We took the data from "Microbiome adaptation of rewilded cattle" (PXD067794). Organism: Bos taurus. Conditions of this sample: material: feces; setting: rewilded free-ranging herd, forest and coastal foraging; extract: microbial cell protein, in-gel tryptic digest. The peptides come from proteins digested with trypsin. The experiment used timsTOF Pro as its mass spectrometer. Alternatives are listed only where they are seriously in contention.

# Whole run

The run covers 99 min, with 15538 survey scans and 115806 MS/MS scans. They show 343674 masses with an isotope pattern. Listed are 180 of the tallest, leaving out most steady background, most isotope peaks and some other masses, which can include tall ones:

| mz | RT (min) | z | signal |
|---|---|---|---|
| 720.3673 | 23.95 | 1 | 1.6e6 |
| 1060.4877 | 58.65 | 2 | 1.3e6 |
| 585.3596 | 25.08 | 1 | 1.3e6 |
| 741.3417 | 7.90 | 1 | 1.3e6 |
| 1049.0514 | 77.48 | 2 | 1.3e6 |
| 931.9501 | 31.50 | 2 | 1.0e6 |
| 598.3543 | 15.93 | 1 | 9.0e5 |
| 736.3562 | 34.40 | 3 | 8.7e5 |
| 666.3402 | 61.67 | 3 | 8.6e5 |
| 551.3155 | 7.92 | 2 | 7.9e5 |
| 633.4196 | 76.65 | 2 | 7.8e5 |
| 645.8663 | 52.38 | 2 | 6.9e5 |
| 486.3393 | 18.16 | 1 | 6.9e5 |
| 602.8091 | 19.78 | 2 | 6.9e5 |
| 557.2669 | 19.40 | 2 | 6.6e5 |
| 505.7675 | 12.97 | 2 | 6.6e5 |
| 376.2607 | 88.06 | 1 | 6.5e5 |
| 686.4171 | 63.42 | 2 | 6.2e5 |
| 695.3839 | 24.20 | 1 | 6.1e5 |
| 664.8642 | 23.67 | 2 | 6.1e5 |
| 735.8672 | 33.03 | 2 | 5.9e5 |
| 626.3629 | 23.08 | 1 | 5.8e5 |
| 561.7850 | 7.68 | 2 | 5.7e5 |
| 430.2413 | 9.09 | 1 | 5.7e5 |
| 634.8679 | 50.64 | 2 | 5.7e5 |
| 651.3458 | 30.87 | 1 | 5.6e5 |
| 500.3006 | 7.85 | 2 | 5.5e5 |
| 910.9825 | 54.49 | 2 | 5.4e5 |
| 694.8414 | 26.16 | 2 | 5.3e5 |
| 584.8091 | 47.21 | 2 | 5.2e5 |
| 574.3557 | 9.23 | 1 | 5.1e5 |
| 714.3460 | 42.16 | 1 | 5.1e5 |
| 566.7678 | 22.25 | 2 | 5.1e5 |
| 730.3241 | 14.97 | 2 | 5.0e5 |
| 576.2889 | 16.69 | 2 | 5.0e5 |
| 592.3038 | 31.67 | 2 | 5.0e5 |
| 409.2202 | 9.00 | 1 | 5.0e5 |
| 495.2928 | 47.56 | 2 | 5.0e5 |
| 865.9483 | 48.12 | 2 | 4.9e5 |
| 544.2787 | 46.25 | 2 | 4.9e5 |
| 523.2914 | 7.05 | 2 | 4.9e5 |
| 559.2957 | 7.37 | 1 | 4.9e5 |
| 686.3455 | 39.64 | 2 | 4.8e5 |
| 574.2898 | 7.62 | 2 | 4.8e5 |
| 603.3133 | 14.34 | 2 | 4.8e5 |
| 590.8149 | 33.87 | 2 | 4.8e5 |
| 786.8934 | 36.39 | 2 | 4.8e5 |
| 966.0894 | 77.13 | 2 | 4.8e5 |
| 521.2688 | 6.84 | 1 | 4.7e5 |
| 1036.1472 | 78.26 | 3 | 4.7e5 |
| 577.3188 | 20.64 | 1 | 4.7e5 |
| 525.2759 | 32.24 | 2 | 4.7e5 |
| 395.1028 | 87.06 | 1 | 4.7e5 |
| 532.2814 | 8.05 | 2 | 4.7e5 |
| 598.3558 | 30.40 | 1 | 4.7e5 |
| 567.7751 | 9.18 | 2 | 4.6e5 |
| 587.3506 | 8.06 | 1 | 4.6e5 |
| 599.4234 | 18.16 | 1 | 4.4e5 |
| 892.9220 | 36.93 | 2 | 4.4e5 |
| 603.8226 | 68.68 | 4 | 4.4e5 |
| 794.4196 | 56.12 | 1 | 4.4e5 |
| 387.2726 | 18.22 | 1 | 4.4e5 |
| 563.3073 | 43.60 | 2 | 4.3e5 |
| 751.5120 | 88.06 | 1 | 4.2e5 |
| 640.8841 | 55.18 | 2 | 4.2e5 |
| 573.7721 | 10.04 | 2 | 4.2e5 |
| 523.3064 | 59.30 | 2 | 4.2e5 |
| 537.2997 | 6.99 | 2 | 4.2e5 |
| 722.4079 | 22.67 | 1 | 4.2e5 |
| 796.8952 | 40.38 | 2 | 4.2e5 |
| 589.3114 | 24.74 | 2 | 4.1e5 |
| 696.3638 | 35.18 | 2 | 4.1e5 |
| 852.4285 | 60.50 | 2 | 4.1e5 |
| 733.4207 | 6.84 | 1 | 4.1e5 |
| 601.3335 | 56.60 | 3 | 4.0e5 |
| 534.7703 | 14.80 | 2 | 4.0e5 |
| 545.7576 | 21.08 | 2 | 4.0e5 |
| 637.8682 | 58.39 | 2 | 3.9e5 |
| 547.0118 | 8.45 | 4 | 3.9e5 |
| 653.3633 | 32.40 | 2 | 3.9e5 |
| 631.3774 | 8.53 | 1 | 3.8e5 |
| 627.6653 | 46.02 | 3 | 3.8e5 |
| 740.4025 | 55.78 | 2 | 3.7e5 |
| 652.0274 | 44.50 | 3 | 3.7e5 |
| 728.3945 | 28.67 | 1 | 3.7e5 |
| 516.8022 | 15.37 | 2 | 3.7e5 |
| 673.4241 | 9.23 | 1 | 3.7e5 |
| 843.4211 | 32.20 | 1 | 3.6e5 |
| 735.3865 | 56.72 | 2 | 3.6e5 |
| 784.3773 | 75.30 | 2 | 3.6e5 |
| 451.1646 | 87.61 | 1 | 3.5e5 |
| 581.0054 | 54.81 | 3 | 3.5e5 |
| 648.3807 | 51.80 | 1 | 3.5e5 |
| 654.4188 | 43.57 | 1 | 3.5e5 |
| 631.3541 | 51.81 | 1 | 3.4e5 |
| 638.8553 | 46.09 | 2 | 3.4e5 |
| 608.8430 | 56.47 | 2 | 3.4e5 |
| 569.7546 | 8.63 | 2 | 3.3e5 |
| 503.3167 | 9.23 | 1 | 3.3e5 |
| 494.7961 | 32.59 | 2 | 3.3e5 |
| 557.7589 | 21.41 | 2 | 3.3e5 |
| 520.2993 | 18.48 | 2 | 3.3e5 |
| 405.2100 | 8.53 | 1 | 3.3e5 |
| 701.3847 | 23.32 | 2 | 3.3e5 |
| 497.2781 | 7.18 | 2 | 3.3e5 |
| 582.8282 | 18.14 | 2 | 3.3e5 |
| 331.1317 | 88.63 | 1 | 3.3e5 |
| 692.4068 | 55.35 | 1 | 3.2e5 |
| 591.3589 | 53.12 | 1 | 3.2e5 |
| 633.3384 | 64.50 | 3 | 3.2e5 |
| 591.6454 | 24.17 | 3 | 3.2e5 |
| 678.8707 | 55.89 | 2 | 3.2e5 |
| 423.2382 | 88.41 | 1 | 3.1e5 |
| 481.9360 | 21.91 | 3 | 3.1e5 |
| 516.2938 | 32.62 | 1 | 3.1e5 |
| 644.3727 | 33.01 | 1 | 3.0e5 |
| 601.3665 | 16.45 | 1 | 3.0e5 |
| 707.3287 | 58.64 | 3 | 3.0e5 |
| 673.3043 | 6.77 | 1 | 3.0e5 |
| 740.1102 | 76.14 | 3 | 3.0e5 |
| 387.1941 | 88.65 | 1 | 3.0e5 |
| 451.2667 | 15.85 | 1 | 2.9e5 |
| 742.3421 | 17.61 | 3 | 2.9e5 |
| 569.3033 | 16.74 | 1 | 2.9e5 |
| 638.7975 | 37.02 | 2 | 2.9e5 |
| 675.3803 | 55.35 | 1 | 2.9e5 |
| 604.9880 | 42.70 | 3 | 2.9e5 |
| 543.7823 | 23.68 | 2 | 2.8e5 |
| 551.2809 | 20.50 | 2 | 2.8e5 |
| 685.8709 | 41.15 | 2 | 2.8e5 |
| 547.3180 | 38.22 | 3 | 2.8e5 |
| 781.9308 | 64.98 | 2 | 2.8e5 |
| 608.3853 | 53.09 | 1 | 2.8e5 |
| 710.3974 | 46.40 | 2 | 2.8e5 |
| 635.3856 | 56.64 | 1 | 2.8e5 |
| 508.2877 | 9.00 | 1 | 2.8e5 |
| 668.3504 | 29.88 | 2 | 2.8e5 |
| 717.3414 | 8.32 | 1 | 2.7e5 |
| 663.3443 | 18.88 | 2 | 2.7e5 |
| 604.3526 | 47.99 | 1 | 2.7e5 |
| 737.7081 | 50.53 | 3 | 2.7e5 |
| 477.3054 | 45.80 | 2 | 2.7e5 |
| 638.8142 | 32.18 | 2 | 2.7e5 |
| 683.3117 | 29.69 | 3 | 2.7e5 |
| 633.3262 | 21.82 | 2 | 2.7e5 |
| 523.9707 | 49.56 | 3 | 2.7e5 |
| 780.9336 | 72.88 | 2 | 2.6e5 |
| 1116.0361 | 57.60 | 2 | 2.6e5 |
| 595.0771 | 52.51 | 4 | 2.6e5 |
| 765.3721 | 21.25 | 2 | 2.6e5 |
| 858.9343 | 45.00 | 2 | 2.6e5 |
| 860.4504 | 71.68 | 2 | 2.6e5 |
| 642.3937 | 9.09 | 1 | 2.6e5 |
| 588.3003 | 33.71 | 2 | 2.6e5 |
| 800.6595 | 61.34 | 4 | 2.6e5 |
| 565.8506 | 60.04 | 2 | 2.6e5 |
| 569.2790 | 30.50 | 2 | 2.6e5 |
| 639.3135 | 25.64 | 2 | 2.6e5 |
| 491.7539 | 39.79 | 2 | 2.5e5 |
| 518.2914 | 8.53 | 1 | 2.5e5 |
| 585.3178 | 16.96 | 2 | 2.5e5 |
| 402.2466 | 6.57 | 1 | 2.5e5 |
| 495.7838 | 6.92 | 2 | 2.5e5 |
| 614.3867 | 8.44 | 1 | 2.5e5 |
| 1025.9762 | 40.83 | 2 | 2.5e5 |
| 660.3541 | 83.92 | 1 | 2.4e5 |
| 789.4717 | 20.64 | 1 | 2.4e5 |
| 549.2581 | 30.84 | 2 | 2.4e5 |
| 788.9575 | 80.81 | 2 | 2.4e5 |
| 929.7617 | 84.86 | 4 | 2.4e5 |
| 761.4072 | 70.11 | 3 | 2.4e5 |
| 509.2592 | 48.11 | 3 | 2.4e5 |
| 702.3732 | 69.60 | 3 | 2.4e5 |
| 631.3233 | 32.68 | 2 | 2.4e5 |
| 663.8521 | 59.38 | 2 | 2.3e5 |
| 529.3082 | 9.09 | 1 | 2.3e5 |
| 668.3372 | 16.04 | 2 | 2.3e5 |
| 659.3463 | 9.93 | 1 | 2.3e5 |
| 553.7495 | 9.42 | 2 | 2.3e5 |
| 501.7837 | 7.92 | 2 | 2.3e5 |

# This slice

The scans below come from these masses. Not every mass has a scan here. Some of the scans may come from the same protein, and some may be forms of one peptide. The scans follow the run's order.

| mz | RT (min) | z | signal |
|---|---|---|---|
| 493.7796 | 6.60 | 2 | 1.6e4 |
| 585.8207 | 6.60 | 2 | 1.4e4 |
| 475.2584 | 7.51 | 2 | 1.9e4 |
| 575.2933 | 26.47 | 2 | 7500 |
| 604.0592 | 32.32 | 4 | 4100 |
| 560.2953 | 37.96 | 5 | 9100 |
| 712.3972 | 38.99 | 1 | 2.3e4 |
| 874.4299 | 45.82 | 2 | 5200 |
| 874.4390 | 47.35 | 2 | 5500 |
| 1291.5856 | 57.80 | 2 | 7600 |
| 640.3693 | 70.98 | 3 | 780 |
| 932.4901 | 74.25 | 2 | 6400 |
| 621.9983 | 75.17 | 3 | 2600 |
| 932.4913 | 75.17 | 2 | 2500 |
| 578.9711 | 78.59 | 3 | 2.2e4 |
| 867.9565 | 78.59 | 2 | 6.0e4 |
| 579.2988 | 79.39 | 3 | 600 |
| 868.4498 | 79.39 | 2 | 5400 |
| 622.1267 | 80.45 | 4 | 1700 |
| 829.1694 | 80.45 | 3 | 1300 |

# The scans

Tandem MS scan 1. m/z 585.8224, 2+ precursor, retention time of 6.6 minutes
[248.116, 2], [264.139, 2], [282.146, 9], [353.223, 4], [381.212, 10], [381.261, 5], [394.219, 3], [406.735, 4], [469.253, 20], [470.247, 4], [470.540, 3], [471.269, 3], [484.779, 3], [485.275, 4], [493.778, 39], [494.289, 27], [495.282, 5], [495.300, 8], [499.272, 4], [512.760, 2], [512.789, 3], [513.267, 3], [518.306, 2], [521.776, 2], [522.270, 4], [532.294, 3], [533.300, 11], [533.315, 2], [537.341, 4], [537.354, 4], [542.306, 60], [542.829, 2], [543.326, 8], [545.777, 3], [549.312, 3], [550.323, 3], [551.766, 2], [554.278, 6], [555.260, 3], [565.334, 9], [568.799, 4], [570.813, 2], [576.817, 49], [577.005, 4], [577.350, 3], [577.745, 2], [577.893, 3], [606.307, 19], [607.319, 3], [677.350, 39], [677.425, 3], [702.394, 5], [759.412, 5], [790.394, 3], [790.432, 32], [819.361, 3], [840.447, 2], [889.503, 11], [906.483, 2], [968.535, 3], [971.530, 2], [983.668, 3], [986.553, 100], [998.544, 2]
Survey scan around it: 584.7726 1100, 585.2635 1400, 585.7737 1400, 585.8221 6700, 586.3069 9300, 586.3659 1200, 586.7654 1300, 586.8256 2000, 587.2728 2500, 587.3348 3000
Peak labels: 469.253 -> y4 | 606.307 -> y5 +H | 677.350 -> y6 +A | 790.432 -> y7 +I | 889.503 -> y8 +V | 986.553 -> y9 +P | 493.778 -> y9(2+) | 542.306 -> y10(2+) +P | 282.146 -> b3 +SPP | 381.212 -> b4 +V | 494.289 -> b5 +I | 565.334 -> b6 +A | 702.394 -> b7 +H | 759.412 -> b8 +G | 512.760 -> b10(2+) +QH | 394.219 -> y3-18 | 485.275 -> y9-17(2+) | 264.139 -> b3-18 | 537.341 -> a6 | 576.817 -> parent-18(2+) | 518.306 -> int. PVIAH
Peptide call: SPPVIAHGQHK
Chance of being right: 99%
Source protein: C4b-binding protein alpha chain (C4BPA, Q28065)

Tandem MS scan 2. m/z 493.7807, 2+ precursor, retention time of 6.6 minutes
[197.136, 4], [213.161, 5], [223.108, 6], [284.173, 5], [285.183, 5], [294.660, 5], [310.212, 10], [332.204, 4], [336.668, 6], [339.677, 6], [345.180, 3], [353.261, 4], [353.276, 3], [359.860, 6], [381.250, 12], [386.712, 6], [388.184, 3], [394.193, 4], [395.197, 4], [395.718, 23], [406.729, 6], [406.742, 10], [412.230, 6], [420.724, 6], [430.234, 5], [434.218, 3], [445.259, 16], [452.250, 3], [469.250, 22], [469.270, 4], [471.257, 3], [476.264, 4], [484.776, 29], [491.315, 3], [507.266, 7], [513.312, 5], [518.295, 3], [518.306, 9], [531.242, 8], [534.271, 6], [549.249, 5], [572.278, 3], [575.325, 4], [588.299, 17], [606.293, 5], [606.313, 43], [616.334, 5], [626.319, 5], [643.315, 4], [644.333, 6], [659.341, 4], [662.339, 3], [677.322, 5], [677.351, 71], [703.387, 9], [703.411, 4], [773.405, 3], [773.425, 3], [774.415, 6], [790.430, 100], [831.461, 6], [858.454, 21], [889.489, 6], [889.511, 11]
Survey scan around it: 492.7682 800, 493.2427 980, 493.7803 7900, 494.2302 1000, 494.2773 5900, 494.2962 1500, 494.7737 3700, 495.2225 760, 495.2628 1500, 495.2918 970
Against scan 1, the neutral mass is about 184.08 Da lighter. The two peak together, so the shorter may have broken off the longer in the ion source. Shared peaks include that scan's y4, y5, y6, y7 and y8. Shifted by that mass, divided by the ion's charge: scan 1's b5 to 310.212 (b3 here), b6 to 381.250 (b4 here), b7 to 518.306 (b5 here), b8 to 575.325 (b6 here), b10(2+) to 420.724 (b8(2+) here).
Peak labels: 284.173 -> y2 +HK | 412.230 -> y3 +Q | 469.250 -> y4 +G | 606.313 -> y5 +H | 677.351 -> y6 +A | 790.430 -> y7 +I | 395.718 -> y7(2+) | 889.511 -> y8 +V | 445.259 -> y8(2+) | 310.212 -> b3 +PVI | 381.250 -> b4 +A | 518.306 -> b5 +H | 575.325 -> b6 +G | 703.387 -> b7 +Q | 420.724 -> b8(2+) +H | 395.197 -> y3-17 | 773.405 -> y7-17 | 484.776 -> parent-18(2+) | 213.161 -> int. VI
Peptide call: PVIAHGQHK
Chance of being right: 99%
Source protein: C4b-binding protein alpha chain (C4BPA, Q28065)

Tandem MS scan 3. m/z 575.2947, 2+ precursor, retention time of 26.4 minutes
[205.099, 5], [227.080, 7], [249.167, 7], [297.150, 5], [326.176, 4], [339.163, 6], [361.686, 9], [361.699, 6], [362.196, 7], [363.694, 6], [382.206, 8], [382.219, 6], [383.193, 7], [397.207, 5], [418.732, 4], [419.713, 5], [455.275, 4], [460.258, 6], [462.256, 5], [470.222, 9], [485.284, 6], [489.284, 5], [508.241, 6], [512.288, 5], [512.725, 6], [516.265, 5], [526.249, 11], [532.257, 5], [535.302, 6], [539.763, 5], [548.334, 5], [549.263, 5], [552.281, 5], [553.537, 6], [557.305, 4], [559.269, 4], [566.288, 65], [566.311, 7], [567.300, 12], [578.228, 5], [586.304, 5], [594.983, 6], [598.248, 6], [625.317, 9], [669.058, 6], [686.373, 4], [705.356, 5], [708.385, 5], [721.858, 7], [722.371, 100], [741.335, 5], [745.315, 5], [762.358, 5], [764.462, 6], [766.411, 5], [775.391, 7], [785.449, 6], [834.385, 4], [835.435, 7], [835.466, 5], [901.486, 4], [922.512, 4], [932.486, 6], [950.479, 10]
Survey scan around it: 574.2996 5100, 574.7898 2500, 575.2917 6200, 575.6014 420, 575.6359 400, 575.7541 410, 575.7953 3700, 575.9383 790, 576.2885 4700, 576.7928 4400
Peak labels: no assignments
Peptide call: unidentified

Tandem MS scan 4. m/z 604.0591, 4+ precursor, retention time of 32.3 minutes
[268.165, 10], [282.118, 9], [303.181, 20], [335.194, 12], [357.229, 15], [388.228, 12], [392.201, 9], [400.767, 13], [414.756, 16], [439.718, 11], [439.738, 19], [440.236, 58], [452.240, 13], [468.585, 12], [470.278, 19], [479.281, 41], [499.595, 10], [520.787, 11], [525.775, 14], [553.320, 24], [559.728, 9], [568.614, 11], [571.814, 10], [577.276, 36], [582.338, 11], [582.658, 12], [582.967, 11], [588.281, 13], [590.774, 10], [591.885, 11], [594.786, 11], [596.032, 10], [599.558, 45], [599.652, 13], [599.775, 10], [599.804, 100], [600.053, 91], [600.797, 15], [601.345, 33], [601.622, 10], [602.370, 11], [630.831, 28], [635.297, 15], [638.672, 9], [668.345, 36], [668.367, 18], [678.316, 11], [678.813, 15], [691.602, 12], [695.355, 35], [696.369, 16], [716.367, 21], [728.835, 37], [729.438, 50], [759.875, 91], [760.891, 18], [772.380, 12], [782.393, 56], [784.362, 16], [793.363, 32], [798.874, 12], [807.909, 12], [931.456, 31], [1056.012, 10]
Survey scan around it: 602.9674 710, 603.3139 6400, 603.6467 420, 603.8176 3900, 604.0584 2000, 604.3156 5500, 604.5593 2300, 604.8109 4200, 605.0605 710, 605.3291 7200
Peak labels: 303.181 -> y2 +QR | 440.236 -> y3 +H | 553.320 -> y4 +L | 668.345 -> y5 +D | 782.393 -> y6 +N | 577.276 -> y9(2+) +EEI | 678.316 -> y11(2+) +SD | 728.835 -> y12(2+) +T | 793.363 -> y13(2+) +E | 357.229 -> b3 +SIR | 601.345 -> b5 +PF | 729.438 -> b6 +K | 414.756 -> b7(2+) +V | 479.281 -> b8(2+) +E | 630.831 -> b11(2+) +TSD | 695.355 -> b12(2+) +E | 759.875 -> b13(2+) +E | 1056.012 -> b18(2+) | 784.362 -> y13-18(2+) | 470.278 -> b8-18(2+) | 807.909 -> b14-17(2+) | 599.558 -> parent-18(4+) | 599.804 -> parent-17(4+) | 600.053 -> parent-17(4+) iso1 | 678.813 -> y11(2+) iso1
Peptide call: SIRPFKVETSDEEINDLHQR
Chance of being right: 99%
Source protein: Epoxide hydrolase 1 (EPHX1, A0A3Q1M9R4)

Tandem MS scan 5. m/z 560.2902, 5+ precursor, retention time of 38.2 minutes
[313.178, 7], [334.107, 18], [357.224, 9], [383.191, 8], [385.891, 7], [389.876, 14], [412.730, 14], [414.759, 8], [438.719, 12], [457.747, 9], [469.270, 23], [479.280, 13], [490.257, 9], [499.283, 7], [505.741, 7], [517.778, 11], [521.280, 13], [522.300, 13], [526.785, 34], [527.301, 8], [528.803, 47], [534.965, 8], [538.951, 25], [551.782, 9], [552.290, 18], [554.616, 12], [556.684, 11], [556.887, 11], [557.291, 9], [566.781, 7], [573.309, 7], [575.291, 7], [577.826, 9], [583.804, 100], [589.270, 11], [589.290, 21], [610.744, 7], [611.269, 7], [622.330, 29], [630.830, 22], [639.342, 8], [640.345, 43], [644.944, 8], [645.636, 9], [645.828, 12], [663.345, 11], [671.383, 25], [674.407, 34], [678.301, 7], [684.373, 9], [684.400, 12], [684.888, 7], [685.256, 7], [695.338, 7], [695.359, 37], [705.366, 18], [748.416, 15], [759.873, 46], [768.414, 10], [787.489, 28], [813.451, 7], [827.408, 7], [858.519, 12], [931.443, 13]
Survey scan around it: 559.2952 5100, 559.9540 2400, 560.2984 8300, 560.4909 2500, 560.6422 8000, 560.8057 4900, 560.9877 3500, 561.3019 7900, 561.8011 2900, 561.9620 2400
Against scan 4, the neutral mass is about 384.21 Da heavier. Shared peaks include that scan's b3, b7(2+), b8(2+), b11(2+), b12(2+) and b13(2+).
Peak labels: 412.730 -> y6(2+) | 469.270 -> y7(2+) +L | 313.178 -> y7(3+) | 526.785 -> y8(2+) +D | 583.804 -> y9(2+) +N | 640.345 -> y10(2+) +I | 357.224 -> b3 +SIR | 414.759 -> b7(2+) | 479.280 -> b8(2+) +E | 573.309 -> b10(2+) +TS | 630.830 -> b11(2+) +D | 695.359 -> b12(2+) +E | 759.873 -> b13(2+) +E | 517.778 -> y8-18(2+) | 575.291 -> y9-17(2+) | 521.280 -> b9-17(2+) | 622.330 -> b11-17(2+) | 556.684 -> parent-18(5+) | 556.887 -> parent-17(5+)
Peptide call: SIRPFKVETSDEEINDLHQRIDR
Chance of being right: 99%
Source protein: Epoxide hydrolase 1 (EPHX1, A0A3Q1M9R4)

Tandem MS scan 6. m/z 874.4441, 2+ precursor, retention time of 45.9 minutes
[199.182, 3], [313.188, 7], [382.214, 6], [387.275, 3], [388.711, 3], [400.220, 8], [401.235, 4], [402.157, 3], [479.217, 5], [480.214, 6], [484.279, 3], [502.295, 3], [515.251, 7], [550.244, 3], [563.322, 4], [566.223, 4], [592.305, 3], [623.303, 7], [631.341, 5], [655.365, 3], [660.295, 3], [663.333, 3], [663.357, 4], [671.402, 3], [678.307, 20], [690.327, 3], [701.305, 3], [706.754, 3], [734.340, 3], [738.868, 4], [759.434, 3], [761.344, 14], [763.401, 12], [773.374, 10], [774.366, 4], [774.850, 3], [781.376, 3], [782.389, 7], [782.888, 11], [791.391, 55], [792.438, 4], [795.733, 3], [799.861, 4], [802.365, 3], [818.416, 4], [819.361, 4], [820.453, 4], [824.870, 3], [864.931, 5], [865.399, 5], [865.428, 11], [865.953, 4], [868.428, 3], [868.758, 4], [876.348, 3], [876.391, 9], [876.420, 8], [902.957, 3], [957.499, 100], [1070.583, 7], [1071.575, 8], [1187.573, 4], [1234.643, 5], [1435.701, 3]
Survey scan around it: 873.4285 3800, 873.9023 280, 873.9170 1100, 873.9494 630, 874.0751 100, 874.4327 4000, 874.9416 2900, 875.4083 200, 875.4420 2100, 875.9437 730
Peak labels: 387.275 -> y3 +VLR | 502.295 -> y4 +D | 631.341 -> y5 +Q[Deamidated] | 957.499 -> y8 +PTQ | 1070.583 -> y9 +I | 1435.701 -> y12 +SDY | 782.389 -> y13(2+) +Q | 313.188 -> b3 +IAQ | 400.220 -> b4 +S | 515.251 -> b5 +D | 678.307 -> b6 +Y | 791.391 -> b7 +I | 484.279 -> y4-18 | 382.214 -> b4-18 | 660.295 -> b6-18 | 773.374 -> b7-18 | 774.366 -> b7-17 | 763.401 -> a7 | 865.428 -> parent-18(2+) | 479.217 -> int. SDYI | 782.888 -> y13(2+) iso1
Peptide call: IAQSDYIPTQQ[Deamidated]DVLR
Chance of being right: 95%
Source protein: Guanine nucleotide-binding protein G(i) subunit alpha-2 (GNAI2, F6RQC9)

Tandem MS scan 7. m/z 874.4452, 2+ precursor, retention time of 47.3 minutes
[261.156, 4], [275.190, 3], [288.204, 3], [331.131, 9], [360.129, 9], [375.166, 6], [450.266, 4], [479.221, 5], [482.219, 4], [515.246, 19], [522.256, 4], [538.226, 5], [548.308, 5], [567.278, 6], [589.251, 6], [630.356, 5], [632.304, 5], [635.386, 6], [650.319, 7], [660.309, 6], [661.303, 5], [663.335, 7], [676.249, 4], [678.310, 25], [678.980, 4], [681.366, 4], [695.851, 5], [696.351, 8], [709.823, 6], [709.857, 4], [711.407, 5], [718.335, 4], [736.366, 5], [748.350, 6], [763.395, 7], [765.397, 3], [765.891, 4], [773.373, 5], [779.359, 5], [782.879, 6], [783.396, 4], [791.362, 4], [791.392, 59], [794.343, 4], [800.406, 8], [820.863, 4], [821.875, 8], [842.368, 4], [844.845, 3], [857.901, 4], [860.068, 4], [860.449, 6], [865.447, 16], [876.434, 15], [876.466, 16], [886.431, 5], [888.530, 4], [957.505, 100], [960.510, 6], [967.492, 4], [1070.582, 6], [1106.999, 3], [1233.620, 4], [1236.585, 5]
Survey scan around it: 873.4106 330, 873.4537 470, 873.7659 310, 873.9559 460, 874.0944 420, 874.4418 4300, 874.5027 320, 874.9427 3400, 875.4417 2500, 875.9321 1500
The same precursor as scan 6. A modification may sit on another residue here, which would move the fragments between the two sites. Recurring here: that scan's b5, b6, b7, y8 and y9.
Peak labels: 288.204 -> y2 +LR | 630.356 -> y5 +QDV | 860.449 -> y7 +TQ[Deamidated] | 957.505 -> y8 +P | 1070.582 -> y9 +I | 515.246 -> b5 | 678.310 -> b6 +Y | 791.392 -> b7 +I | 650.319 -> a6 | 763.395 -> a7 | 865.447 -> parent-18(2+)
Peptide call: IAQSDYIPTQ[Deamidated]QDVLR
Chance of being right: 80%
Runners-up: another sequence or form 20%
Source protein: Guanine nucleotide-binding protein G(i) subunit alpha-2 (GNAI2, F6RQC9), if the peptide is right

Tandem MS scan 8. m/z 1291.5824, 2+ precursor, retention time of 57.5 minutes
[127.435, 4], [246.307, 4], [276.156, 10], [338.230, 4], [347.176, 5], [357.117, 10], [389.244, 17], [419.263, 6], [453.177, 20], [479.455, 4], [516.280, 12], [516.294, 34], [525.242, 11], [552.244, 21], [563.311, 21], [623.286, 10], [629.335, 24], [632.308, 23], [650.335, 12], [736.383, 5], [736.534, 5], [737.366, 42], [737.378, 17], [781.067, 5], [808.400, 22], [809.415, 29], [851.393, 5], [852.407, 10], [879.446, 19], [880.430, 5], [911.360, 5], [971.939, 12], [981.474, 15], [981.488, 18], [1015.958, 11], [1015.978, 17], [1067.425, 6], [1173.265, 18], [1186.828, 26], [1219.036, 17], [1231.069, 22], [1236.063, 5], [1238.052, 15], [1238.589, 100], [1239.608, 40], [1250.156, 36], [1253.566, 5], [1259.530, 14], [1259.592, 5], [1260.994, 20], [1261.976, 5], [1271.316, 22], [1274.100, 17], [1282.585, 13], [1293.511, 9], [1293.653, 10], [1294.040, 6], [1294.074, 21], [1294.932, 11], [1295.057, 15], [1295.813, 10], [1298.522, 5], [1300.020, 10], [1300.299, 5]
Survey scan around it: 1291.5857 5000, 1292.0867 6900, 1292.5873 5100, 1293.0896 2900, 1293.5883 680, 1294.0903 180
Peak labels: no assignments
Peptide call: not identified

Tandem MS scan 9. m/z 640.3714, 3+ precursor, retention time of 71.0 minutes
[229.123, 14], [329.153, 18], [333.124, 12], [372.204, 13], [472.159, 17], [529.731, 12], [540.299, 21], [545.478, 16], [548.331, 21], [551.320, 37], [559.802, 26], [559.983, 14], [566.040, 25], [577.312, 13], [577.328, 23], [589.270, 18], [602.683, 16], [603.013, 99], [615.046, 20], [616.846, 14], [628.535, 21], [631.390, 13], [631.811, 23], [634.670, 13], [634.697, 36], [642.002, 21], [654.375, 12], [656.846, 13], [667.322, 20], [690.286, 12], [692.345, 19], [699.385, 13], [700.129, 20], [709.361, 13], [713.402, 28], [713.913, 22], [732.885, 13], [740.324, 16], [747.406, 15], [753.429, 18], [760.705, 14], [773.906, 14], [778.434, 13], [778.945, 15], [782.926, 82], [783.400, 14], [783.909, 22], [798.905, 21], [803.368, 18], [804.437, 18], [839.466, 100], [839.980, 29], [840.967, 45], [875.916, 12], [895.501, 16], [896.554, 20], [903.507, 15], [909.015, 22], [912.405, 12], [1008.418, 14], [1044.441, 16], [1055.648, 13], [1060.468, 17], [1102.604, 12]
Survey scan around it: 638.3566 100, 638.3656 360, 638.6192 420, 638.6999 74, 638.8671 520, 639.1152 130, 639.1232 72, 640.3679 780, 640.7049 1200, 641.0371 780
Peak labels: 540.299 -> y4 | 895.501 -> y7 +ELL | 782.926 -> y13(2+) | 839.466 -> y14(2+) +L | 559.983 -> y14(3+) | 903.507 -> y15(2+) +K | 602.683 -> y15(3+) | 896.554 -> b8 | 577.328 -> b10(2+) +QE | 773.906 -> y13-18(2+) | 634.697 -> parent-17(3+)
Peptide call: LKLPTETLQELLDLHR
Chance of being right: 90%
Source protein: a variant or close relative of Kynurenine aminotransferase 3 (A0AAF6YGX9)

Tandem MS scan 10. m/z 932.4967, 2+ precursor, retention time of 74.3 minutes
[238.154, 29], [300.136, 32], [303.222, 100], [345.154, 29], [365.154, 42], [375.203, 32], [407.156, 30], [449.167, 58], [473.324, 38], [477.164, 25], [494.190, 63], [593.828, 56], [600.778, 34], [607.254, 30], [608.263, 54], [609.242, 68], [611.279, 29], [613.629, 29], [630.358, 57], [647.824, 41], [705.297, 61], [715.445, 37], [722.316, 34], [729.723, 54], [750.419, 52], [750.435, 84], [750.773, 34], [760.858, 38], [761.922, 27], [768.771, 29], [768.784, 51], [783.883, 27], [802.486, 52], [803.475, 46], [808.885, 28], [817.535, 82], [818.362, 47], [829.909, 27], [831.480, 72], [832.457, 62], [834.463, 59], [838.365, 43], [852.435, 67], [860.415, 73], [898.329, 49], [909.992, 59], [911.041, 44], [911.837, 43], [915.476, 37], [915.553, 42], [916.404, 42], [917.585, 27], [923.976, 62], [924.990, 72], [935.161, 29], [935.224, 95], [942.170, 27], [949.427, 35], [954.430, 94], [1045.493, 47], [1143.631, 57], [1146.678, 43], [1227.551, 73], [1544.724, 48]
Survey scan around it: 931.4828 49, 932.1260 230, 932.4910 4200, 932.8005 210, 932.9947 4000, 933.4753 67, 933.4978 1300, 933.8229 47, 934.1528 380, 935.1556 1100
Peak labels: 473.324 -> y4 | 715.445 -> y6 +Q[Deamidated]L | 802.486 -> y7 +S | 915.553 -> y8 +L | 750.419 -> y13(2+) | 494.190 -> b4 | 949.427 -> b8 | 477.164 -> b4-17 | 1045.493 -> b9-17 | 1544.724 -> b14-17 | 923.976 -> parent-17(2+)
Peptide call: SNYELNDILSQ[Deamidated]LGIRK
Chance of being right: 40%
Runners-up: another sequence or form 60%
Source protein: Serpin A3-1 (SERPINA3-1, Q9TTE1) (or a close relative), if the peptide is right

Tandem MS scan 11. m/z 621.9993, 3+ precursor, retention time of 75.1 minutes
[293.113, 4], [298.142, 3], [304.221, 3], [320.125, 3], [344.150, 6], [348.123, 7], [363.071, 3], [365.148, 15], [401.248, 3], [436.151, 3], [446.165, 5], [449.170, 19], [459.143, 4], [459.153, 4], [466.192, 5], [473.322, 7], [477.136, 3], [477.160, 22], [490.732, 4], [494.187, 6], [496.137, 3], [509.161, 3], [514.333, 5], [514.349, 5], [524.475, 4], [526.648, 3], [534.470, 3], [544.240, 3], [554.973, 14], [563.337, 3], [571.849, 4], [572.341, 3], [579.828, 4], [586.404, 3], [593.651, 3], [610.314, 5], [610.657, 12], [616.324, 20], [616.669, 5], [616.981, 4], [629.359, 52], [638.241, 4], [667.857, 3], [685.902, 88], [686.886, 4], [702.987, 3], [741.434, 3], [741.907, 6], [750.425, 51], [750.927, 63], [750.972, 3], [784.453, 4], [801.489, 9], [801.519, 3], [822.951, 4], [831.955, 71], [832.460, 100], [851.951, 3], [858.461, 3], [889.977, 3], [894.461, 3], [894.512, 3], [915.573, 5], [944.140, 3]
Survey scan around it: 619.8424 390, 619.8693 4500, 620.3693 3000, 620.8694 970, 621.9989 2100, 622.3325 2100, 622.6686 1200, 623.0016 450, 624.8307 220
Peak labels: 473.322 -> y4 | 586.404 -> y5 +L | 801.489 -> y7 +SQ | 401.248 -> y7(2+) | 514.333 -> y9(2+) +IL | 571.849 -> y10(2+) +D | 629.359 -> y11(2+) +N[Deamidated] | 685.902 -> y12(2+) +L | 750.425 -> y13(2+) +E | 831.955 -> y14(2+) +Y | 554.973 -> y14(3+) | 365.148 -> b3 +SNY | 494.187 -> b4 +E | 784.453 -> y7-17 | 563.337 -> y10-17(2+) | 741.907 -> y13-17(2+) | 822.951 -> y14-18(2+) | 348.123 -> b3-17 | 477.160 -> b4-17 | 466.192 -> a4 | 616.324 -> parent-17(3+) | 293.113 -> int. YE | 750.927 -> y13(2+) iso1 | 832.460 -> y14(2+) iso1
Peptide call: SNYELN[Deamidated]DILSQLGIRK
Chance of being right: 95%
Source protein: Serpin A3-1 (SERPINA3-1, Q9TTE1) (or a close relative)

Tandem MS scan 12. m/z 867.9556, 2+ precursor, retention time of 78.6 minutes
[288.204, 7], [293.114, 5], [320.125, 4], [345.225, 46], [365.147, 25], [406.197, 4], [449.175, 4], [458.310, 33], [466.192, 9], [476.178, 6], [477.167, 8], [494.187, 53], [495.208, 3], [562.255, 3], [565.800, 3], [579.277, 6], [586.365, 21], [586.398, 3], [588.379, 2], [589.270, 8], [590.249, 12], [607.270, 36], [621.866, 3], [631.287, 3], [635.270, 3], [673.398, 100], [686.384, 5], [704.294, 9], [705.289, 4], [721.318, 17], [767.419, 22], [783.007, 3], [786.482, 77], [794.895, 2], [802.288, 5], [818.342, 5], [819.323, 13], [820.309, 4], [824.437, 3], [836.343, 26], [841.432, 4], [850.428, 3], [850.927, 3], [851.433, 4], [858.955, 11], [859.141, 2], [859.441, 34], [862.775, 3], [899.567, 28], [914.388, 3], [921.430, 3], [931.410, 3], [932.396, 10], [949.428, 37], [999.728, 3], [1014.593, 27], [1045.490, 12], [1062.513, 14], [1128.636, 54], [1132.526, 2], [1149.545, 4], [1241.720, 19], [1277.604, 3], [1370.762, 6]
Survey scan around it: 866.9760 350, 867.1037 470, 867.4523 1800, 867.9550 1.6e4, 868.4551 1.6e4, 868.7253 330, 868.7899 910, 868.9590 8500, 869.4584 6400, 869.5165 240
Against scan 11, this peptide measures about 129.08 Da lighter. Recurring here: that scan's b3 and b4. Moved by the same mass, divided by the ion's charge: that scan's y14(2+) to 767.419 (y13(2+) here).
Peak labels: 288.204 -> y2 +IR | 345.225 -> y3 +G | 458.310 -> y4 +L | 586.365 -> y5 +Q | 673.398 -> y6 +S | 786.482 -> y7 +L | 899.567 -> y8 +I | 1014.593 -> y9 +D | 1128.636 -> y10 +N | 1241.720 -> y11 +L | 1370.762 -> y12 +E | 767.419 -> y13(2+) +Y | 824.437 -> y14(2+) +N | 365.147 -> b3 +SNY | 494.187 -> b4 +E | 607.270 -> b5 +L | 721.318 -> b6 +N | 836.343 -> b7 +D | 949.428 -> b8 +I | 1062.513 -> b9 +L | 1149.545 -> b10 +S | 1277.604 -> b11 +Q | 476.178 -> b4-18 | 477.167 -> b4-17 | 590.249 -> b5-17 | 704.294 -> b6-17 | 819.323 -> b7-17 | 931.410 -> b8-18 | 932.396 -> b8-17 | 1045.490 -> b9-17 | 1132.526 -> b10-17 | 466.192 -> a4 | 579.277 -> a5 | 921.430 -> a8 | 858.955 -> parent-18(2+) | 859.441 -> parent-17(2+) | 293.114 -> int. YE | 406.197 -> int. YEL
Peptide call: SNYELNDILSQLGIR
Chance of being right: 99%
Source protein: Serpin A3-1 (SERPINA3-1, Q9TTE1) (or a close relative)

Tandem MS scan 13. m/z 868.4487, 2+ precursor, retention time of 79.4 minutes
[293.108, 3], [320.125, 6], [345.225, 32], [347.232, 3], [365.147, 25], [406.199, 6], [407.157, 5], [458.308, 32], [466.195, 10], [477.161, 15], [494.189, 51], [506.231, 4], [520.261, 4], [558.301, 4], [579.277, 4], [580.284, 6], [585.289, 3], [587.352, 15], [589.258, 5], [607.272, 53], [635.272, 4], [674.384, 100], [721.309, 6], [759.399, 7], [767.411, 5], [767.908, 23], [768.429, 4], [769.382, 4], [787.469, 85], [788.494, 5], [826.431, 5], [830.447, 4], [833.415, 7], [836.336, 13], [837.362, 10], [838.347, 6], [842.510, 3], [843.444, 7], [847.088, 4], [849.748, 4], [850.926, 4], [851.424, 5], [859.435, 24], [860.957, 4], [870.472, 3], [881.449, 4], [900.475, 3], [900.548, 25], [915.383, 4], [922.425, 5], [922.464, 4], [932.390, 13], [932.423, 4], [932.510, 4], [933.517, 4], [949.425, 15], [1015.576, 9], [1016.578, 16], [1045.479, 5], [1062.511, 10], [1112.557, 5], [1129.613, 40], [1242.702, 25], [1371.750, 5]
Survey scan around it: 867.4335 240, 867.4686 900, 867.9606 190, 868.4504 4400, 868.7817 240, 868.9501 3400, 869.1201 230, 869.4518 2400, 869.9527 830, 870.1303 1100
Relative to scan 12, the neutral mass is about 0.99 Da heavier. The peaks in common include that scan's b4, b5, b6, b7, b8, b9, y3 and y4. Moved by the same mass: that scan's y5 to 587.352, y6 to 674.384, y7 to 787.469, y8 to 900.548, y9 to 1015.576.
Peak labels: 345.225 -> y3 +GIR | 458.308 -> y4 +L | 587.352 -> y5 +Q[Deamidated] | 674.384 -> y6 +S | 787.469 -> y7 +L | 900.548 -> y8 +I | 1015.576 -> y9 +D | 1129.613 -> y10 +N | 1242.702 -> y11 +L | 1371.750 -> y12 +E | 767.908 -> y13(2+) +Y | 365.147 -> b3 +SNY | 494.189 -> b4 +E | 607.272 -> b5 +L | 721.309 -> b6 +N | 836.336 -> b7 +D | 949.425 -> b8 +I | 1062.511 -> b9 +L | 759.399 -> y13-17(2+) | 477.161 -> b4-17 | 589.258 -> b5-18 | 932.390 -> b8-17 | 1045.479 -> b9-17 | 466.195 -> a4 | 579.277 -> a5 | 859.435 -> parent-18(2+) | 406.199 -> int. YEL | 407.157 -> int. NYE
Peptide call: SNYELNDILSQ[Deamidated]LGIR
Chance of being right: 99%
Source protein: Serpin A3-1 (SERPINA3-1, Q9TTE1) (or a close relative)

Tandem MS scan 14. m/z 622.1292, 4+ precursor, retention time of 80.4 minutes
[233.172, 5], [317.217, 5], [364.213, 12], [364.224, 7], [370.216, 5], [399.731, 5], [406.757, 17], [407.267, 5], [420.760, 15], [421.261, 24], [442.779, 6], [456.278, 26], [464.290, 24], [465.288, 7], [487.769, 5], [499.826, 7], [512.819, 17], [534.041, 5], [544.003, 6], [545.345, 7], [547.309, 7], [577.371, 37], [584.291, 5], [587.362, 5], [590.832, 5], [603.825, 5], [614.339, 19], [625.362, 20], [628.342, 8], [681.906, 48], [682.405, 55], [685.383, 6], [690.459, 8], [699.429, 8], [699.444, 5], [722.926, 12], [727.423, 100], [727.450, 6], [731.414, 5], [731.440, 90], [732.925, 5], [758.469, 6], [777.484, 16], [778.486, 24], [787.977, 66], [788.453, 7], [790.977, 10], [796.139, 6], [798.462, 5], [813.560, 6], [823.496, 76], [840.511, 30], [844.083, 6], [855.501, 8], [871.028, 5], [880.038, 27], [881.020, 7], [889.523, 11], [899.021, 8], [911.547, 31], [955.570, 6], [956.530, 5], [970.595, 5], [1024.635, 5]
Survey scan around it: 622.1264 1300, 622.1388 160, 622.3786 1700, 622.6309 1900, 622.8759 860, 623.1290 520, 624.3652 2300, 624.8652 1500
Peak labels: 317.217 -> y3 +LGK | 464.290 -> y4 +F | 577.371 -> y5 +I | 690.459 -> y6 +I | 777.484 -> y7 +S | 625.362 -> y11(2+) | 681.906 -> y12(2+) +L | 731.440 -> y13(2+) +V | 787.977 -> y14(2+) +I | 823.496 -> y15(2+) +A | 880.038 -> y16(2+) +I | 796.139 -> y21(3+) | 370.216 -> b3 +VNR | 614.339 -> b5 +PF | 727.423 -> b6 +L | 364.213 -> b6(2+) | 840.511 -> b7 +I | 420.760 -> b7(2+) | 911.547 -> b8 +A | 456.278 -> b8(2+) | 1024.635 -> b9 +I | 512.819 -> b9(2+) | 790.977 -> b14(2+) | 722.926 -> y13-17(2+) | 871.028 -> y16-18(2+) | 889.523 -> b16-18(2+) | 699.429 -> a6 | 682.405 -> y12(2+) iso1
Peptide call: VNRPFLIAIVLKDTQSIIFLGK
Chance of being right: 99%
Source protein: Serpin A3-1 (SERPINA3-1, Q9TTE1)

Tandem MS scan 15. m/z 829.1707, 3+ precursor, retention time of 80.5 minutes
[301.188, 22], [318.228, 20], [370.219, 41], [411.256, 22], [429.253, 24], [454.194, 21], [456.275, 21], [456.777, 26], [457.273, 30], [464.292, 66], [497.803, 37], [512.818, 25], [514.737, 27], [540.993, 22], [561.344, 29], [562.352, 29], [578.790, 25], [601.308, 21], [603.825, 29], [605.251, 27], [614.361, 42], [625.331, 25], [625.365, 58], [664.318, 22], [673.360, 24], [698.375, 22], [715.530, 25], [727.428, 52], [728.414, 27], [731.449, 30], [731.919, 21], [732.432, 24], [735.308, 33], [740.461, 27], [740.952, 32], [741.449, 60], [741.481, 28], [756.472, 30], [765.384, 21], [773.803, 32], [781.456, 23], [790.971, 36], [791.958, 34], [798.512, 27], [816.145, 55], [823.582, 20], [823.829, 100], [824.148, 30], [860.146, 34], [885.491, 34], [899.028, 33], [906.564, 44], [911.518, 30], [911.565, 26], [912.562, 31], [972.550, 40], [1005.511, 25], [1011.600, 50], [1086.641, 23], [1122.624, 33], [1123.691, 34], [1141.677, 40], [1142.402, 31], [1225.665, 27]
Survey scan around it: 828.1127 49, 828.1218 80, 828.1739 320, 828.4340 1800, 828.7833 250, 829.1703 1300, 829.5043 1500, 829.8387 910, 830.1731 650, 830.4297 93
The same neutral mass as scan 14, in a different charge state and at about the same time. Recurring here: scan 14's b3, b6, b8(2+), b9(2+), b14(2+), y4, y11(2+) and y13(2+).
Peak labels: 464.292 -> y4 | 625.365 -> y11(2+) | 731.449 -> y13(2+) +VL | 370.219 -> b3 +VNR | 727.428 -> b6 +PFL | 456.275 -> b8(2+) +IA | 512.818 -> b9(2+) +I | 1123.691 -> b10 +V | 562.352 -> b10(2+) | 740.461 -> b13(2+) +LKD | 790.971 -> b14(2+) +T | 1011.600 -> b18(2+) | 1141.677 -> b20(2+) +FL
Peptide call: VNRPFLIAIVLKDTQSIIFLGK
Chance of being right: 90%
Source protein: Serpin A3-1 (SERPINA3-1, Q9TTE1)

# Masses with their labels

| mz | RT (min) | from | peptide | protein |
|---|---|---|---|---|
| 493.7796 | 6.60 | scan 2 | PVIAHGQHK | C4BPA |
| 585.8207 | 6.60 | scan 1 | SPPVIAHGQHK | C4BPA |
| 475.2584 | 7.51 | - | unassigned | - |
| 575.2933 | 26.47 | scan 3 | unassigned | - |
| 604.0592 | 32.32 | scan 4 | SIRPFKVETSDEEINDLHQR | EPHX1 |
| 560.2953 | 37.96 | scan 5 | SIRPFKVETSDEEINDLHQRIDR | EPHX1 |
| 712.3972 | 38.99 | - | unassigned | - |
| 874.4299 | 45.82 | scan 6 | IAQSDYIPTQQ[Deamidated]DVLR | GNAI2 |
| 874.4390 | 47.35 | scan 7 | IAQSDYIPTQ[Deamidated]QDVLR (uncertain) | GNAI2, if the peptide is right |
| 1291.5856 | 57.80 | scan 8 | unassigned | - |
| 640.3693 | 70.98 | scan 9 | LKLPTETLQELLDLHR | a variant or close relative of Kynurenine aminotransferase 3 (A0AAF6YGX9) |
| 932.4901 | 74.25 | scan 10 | SNYELNDILSQ[Deamidated]LGIRK (only a guess) | SERPINA3-1 (or a close relative), if the peptide is right |
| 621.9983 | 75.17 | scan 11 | SNYELN[Deamidated]DILSQLGIRK | SERPINA3-1 (or a close relative) |
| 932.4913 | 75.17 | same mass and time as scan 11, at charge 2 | SNYELN[Deamidated]DILSQLGIRK | SERPINA3-1 (or a close relative) |
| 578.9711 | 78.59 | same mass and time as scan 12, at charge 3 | SNYELNDILSQLGIR | SERPINA3-1 (or a close relative) |
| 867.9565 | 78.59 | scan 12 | SNYELNDILSQLGIR | SERPINA3-1 (or a close relative) |
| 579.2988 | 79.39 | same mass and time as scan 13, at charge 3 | SNYELNDILSQ[Deamidated]LGIR | SERPINA3-1 (or a close relative) |
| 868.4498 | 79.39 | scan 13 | SNYELNDILSQ[Deamidated]LGIR | SERPINA3-1 (or a close relative) |
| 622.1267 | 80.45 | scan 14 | VNRPFLIAIVLKDTQSIIFLGK | SERPINA3-1 |
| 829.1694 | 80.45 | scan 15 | VNRPFLIAIVLKDTQSIIFLGK | SERPINA3-1 |

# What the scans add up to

- Scans 1 and 2: 2 peptides of C4b-binding protein alpha chain (C4BPA, Q28065). These scans cover residues 431-441 of its 610 residues.
- Scans 4 and 5: 2 peptides of Epoxide hydrolase 1 (EPHX1, A0A3Q1M9R4). These scans cover residues 106-128 of its 510 residues.
- Scans 11, 12, 13, 14 and 15: 3 peptides of Serpin A3-1 (SERPINA3-1, Q9TTE1). These scans cover residues 313-328 and 383-404 of its 411 residues. 2 of the peptides could also come from a close relative. Scan 10 may belong here too.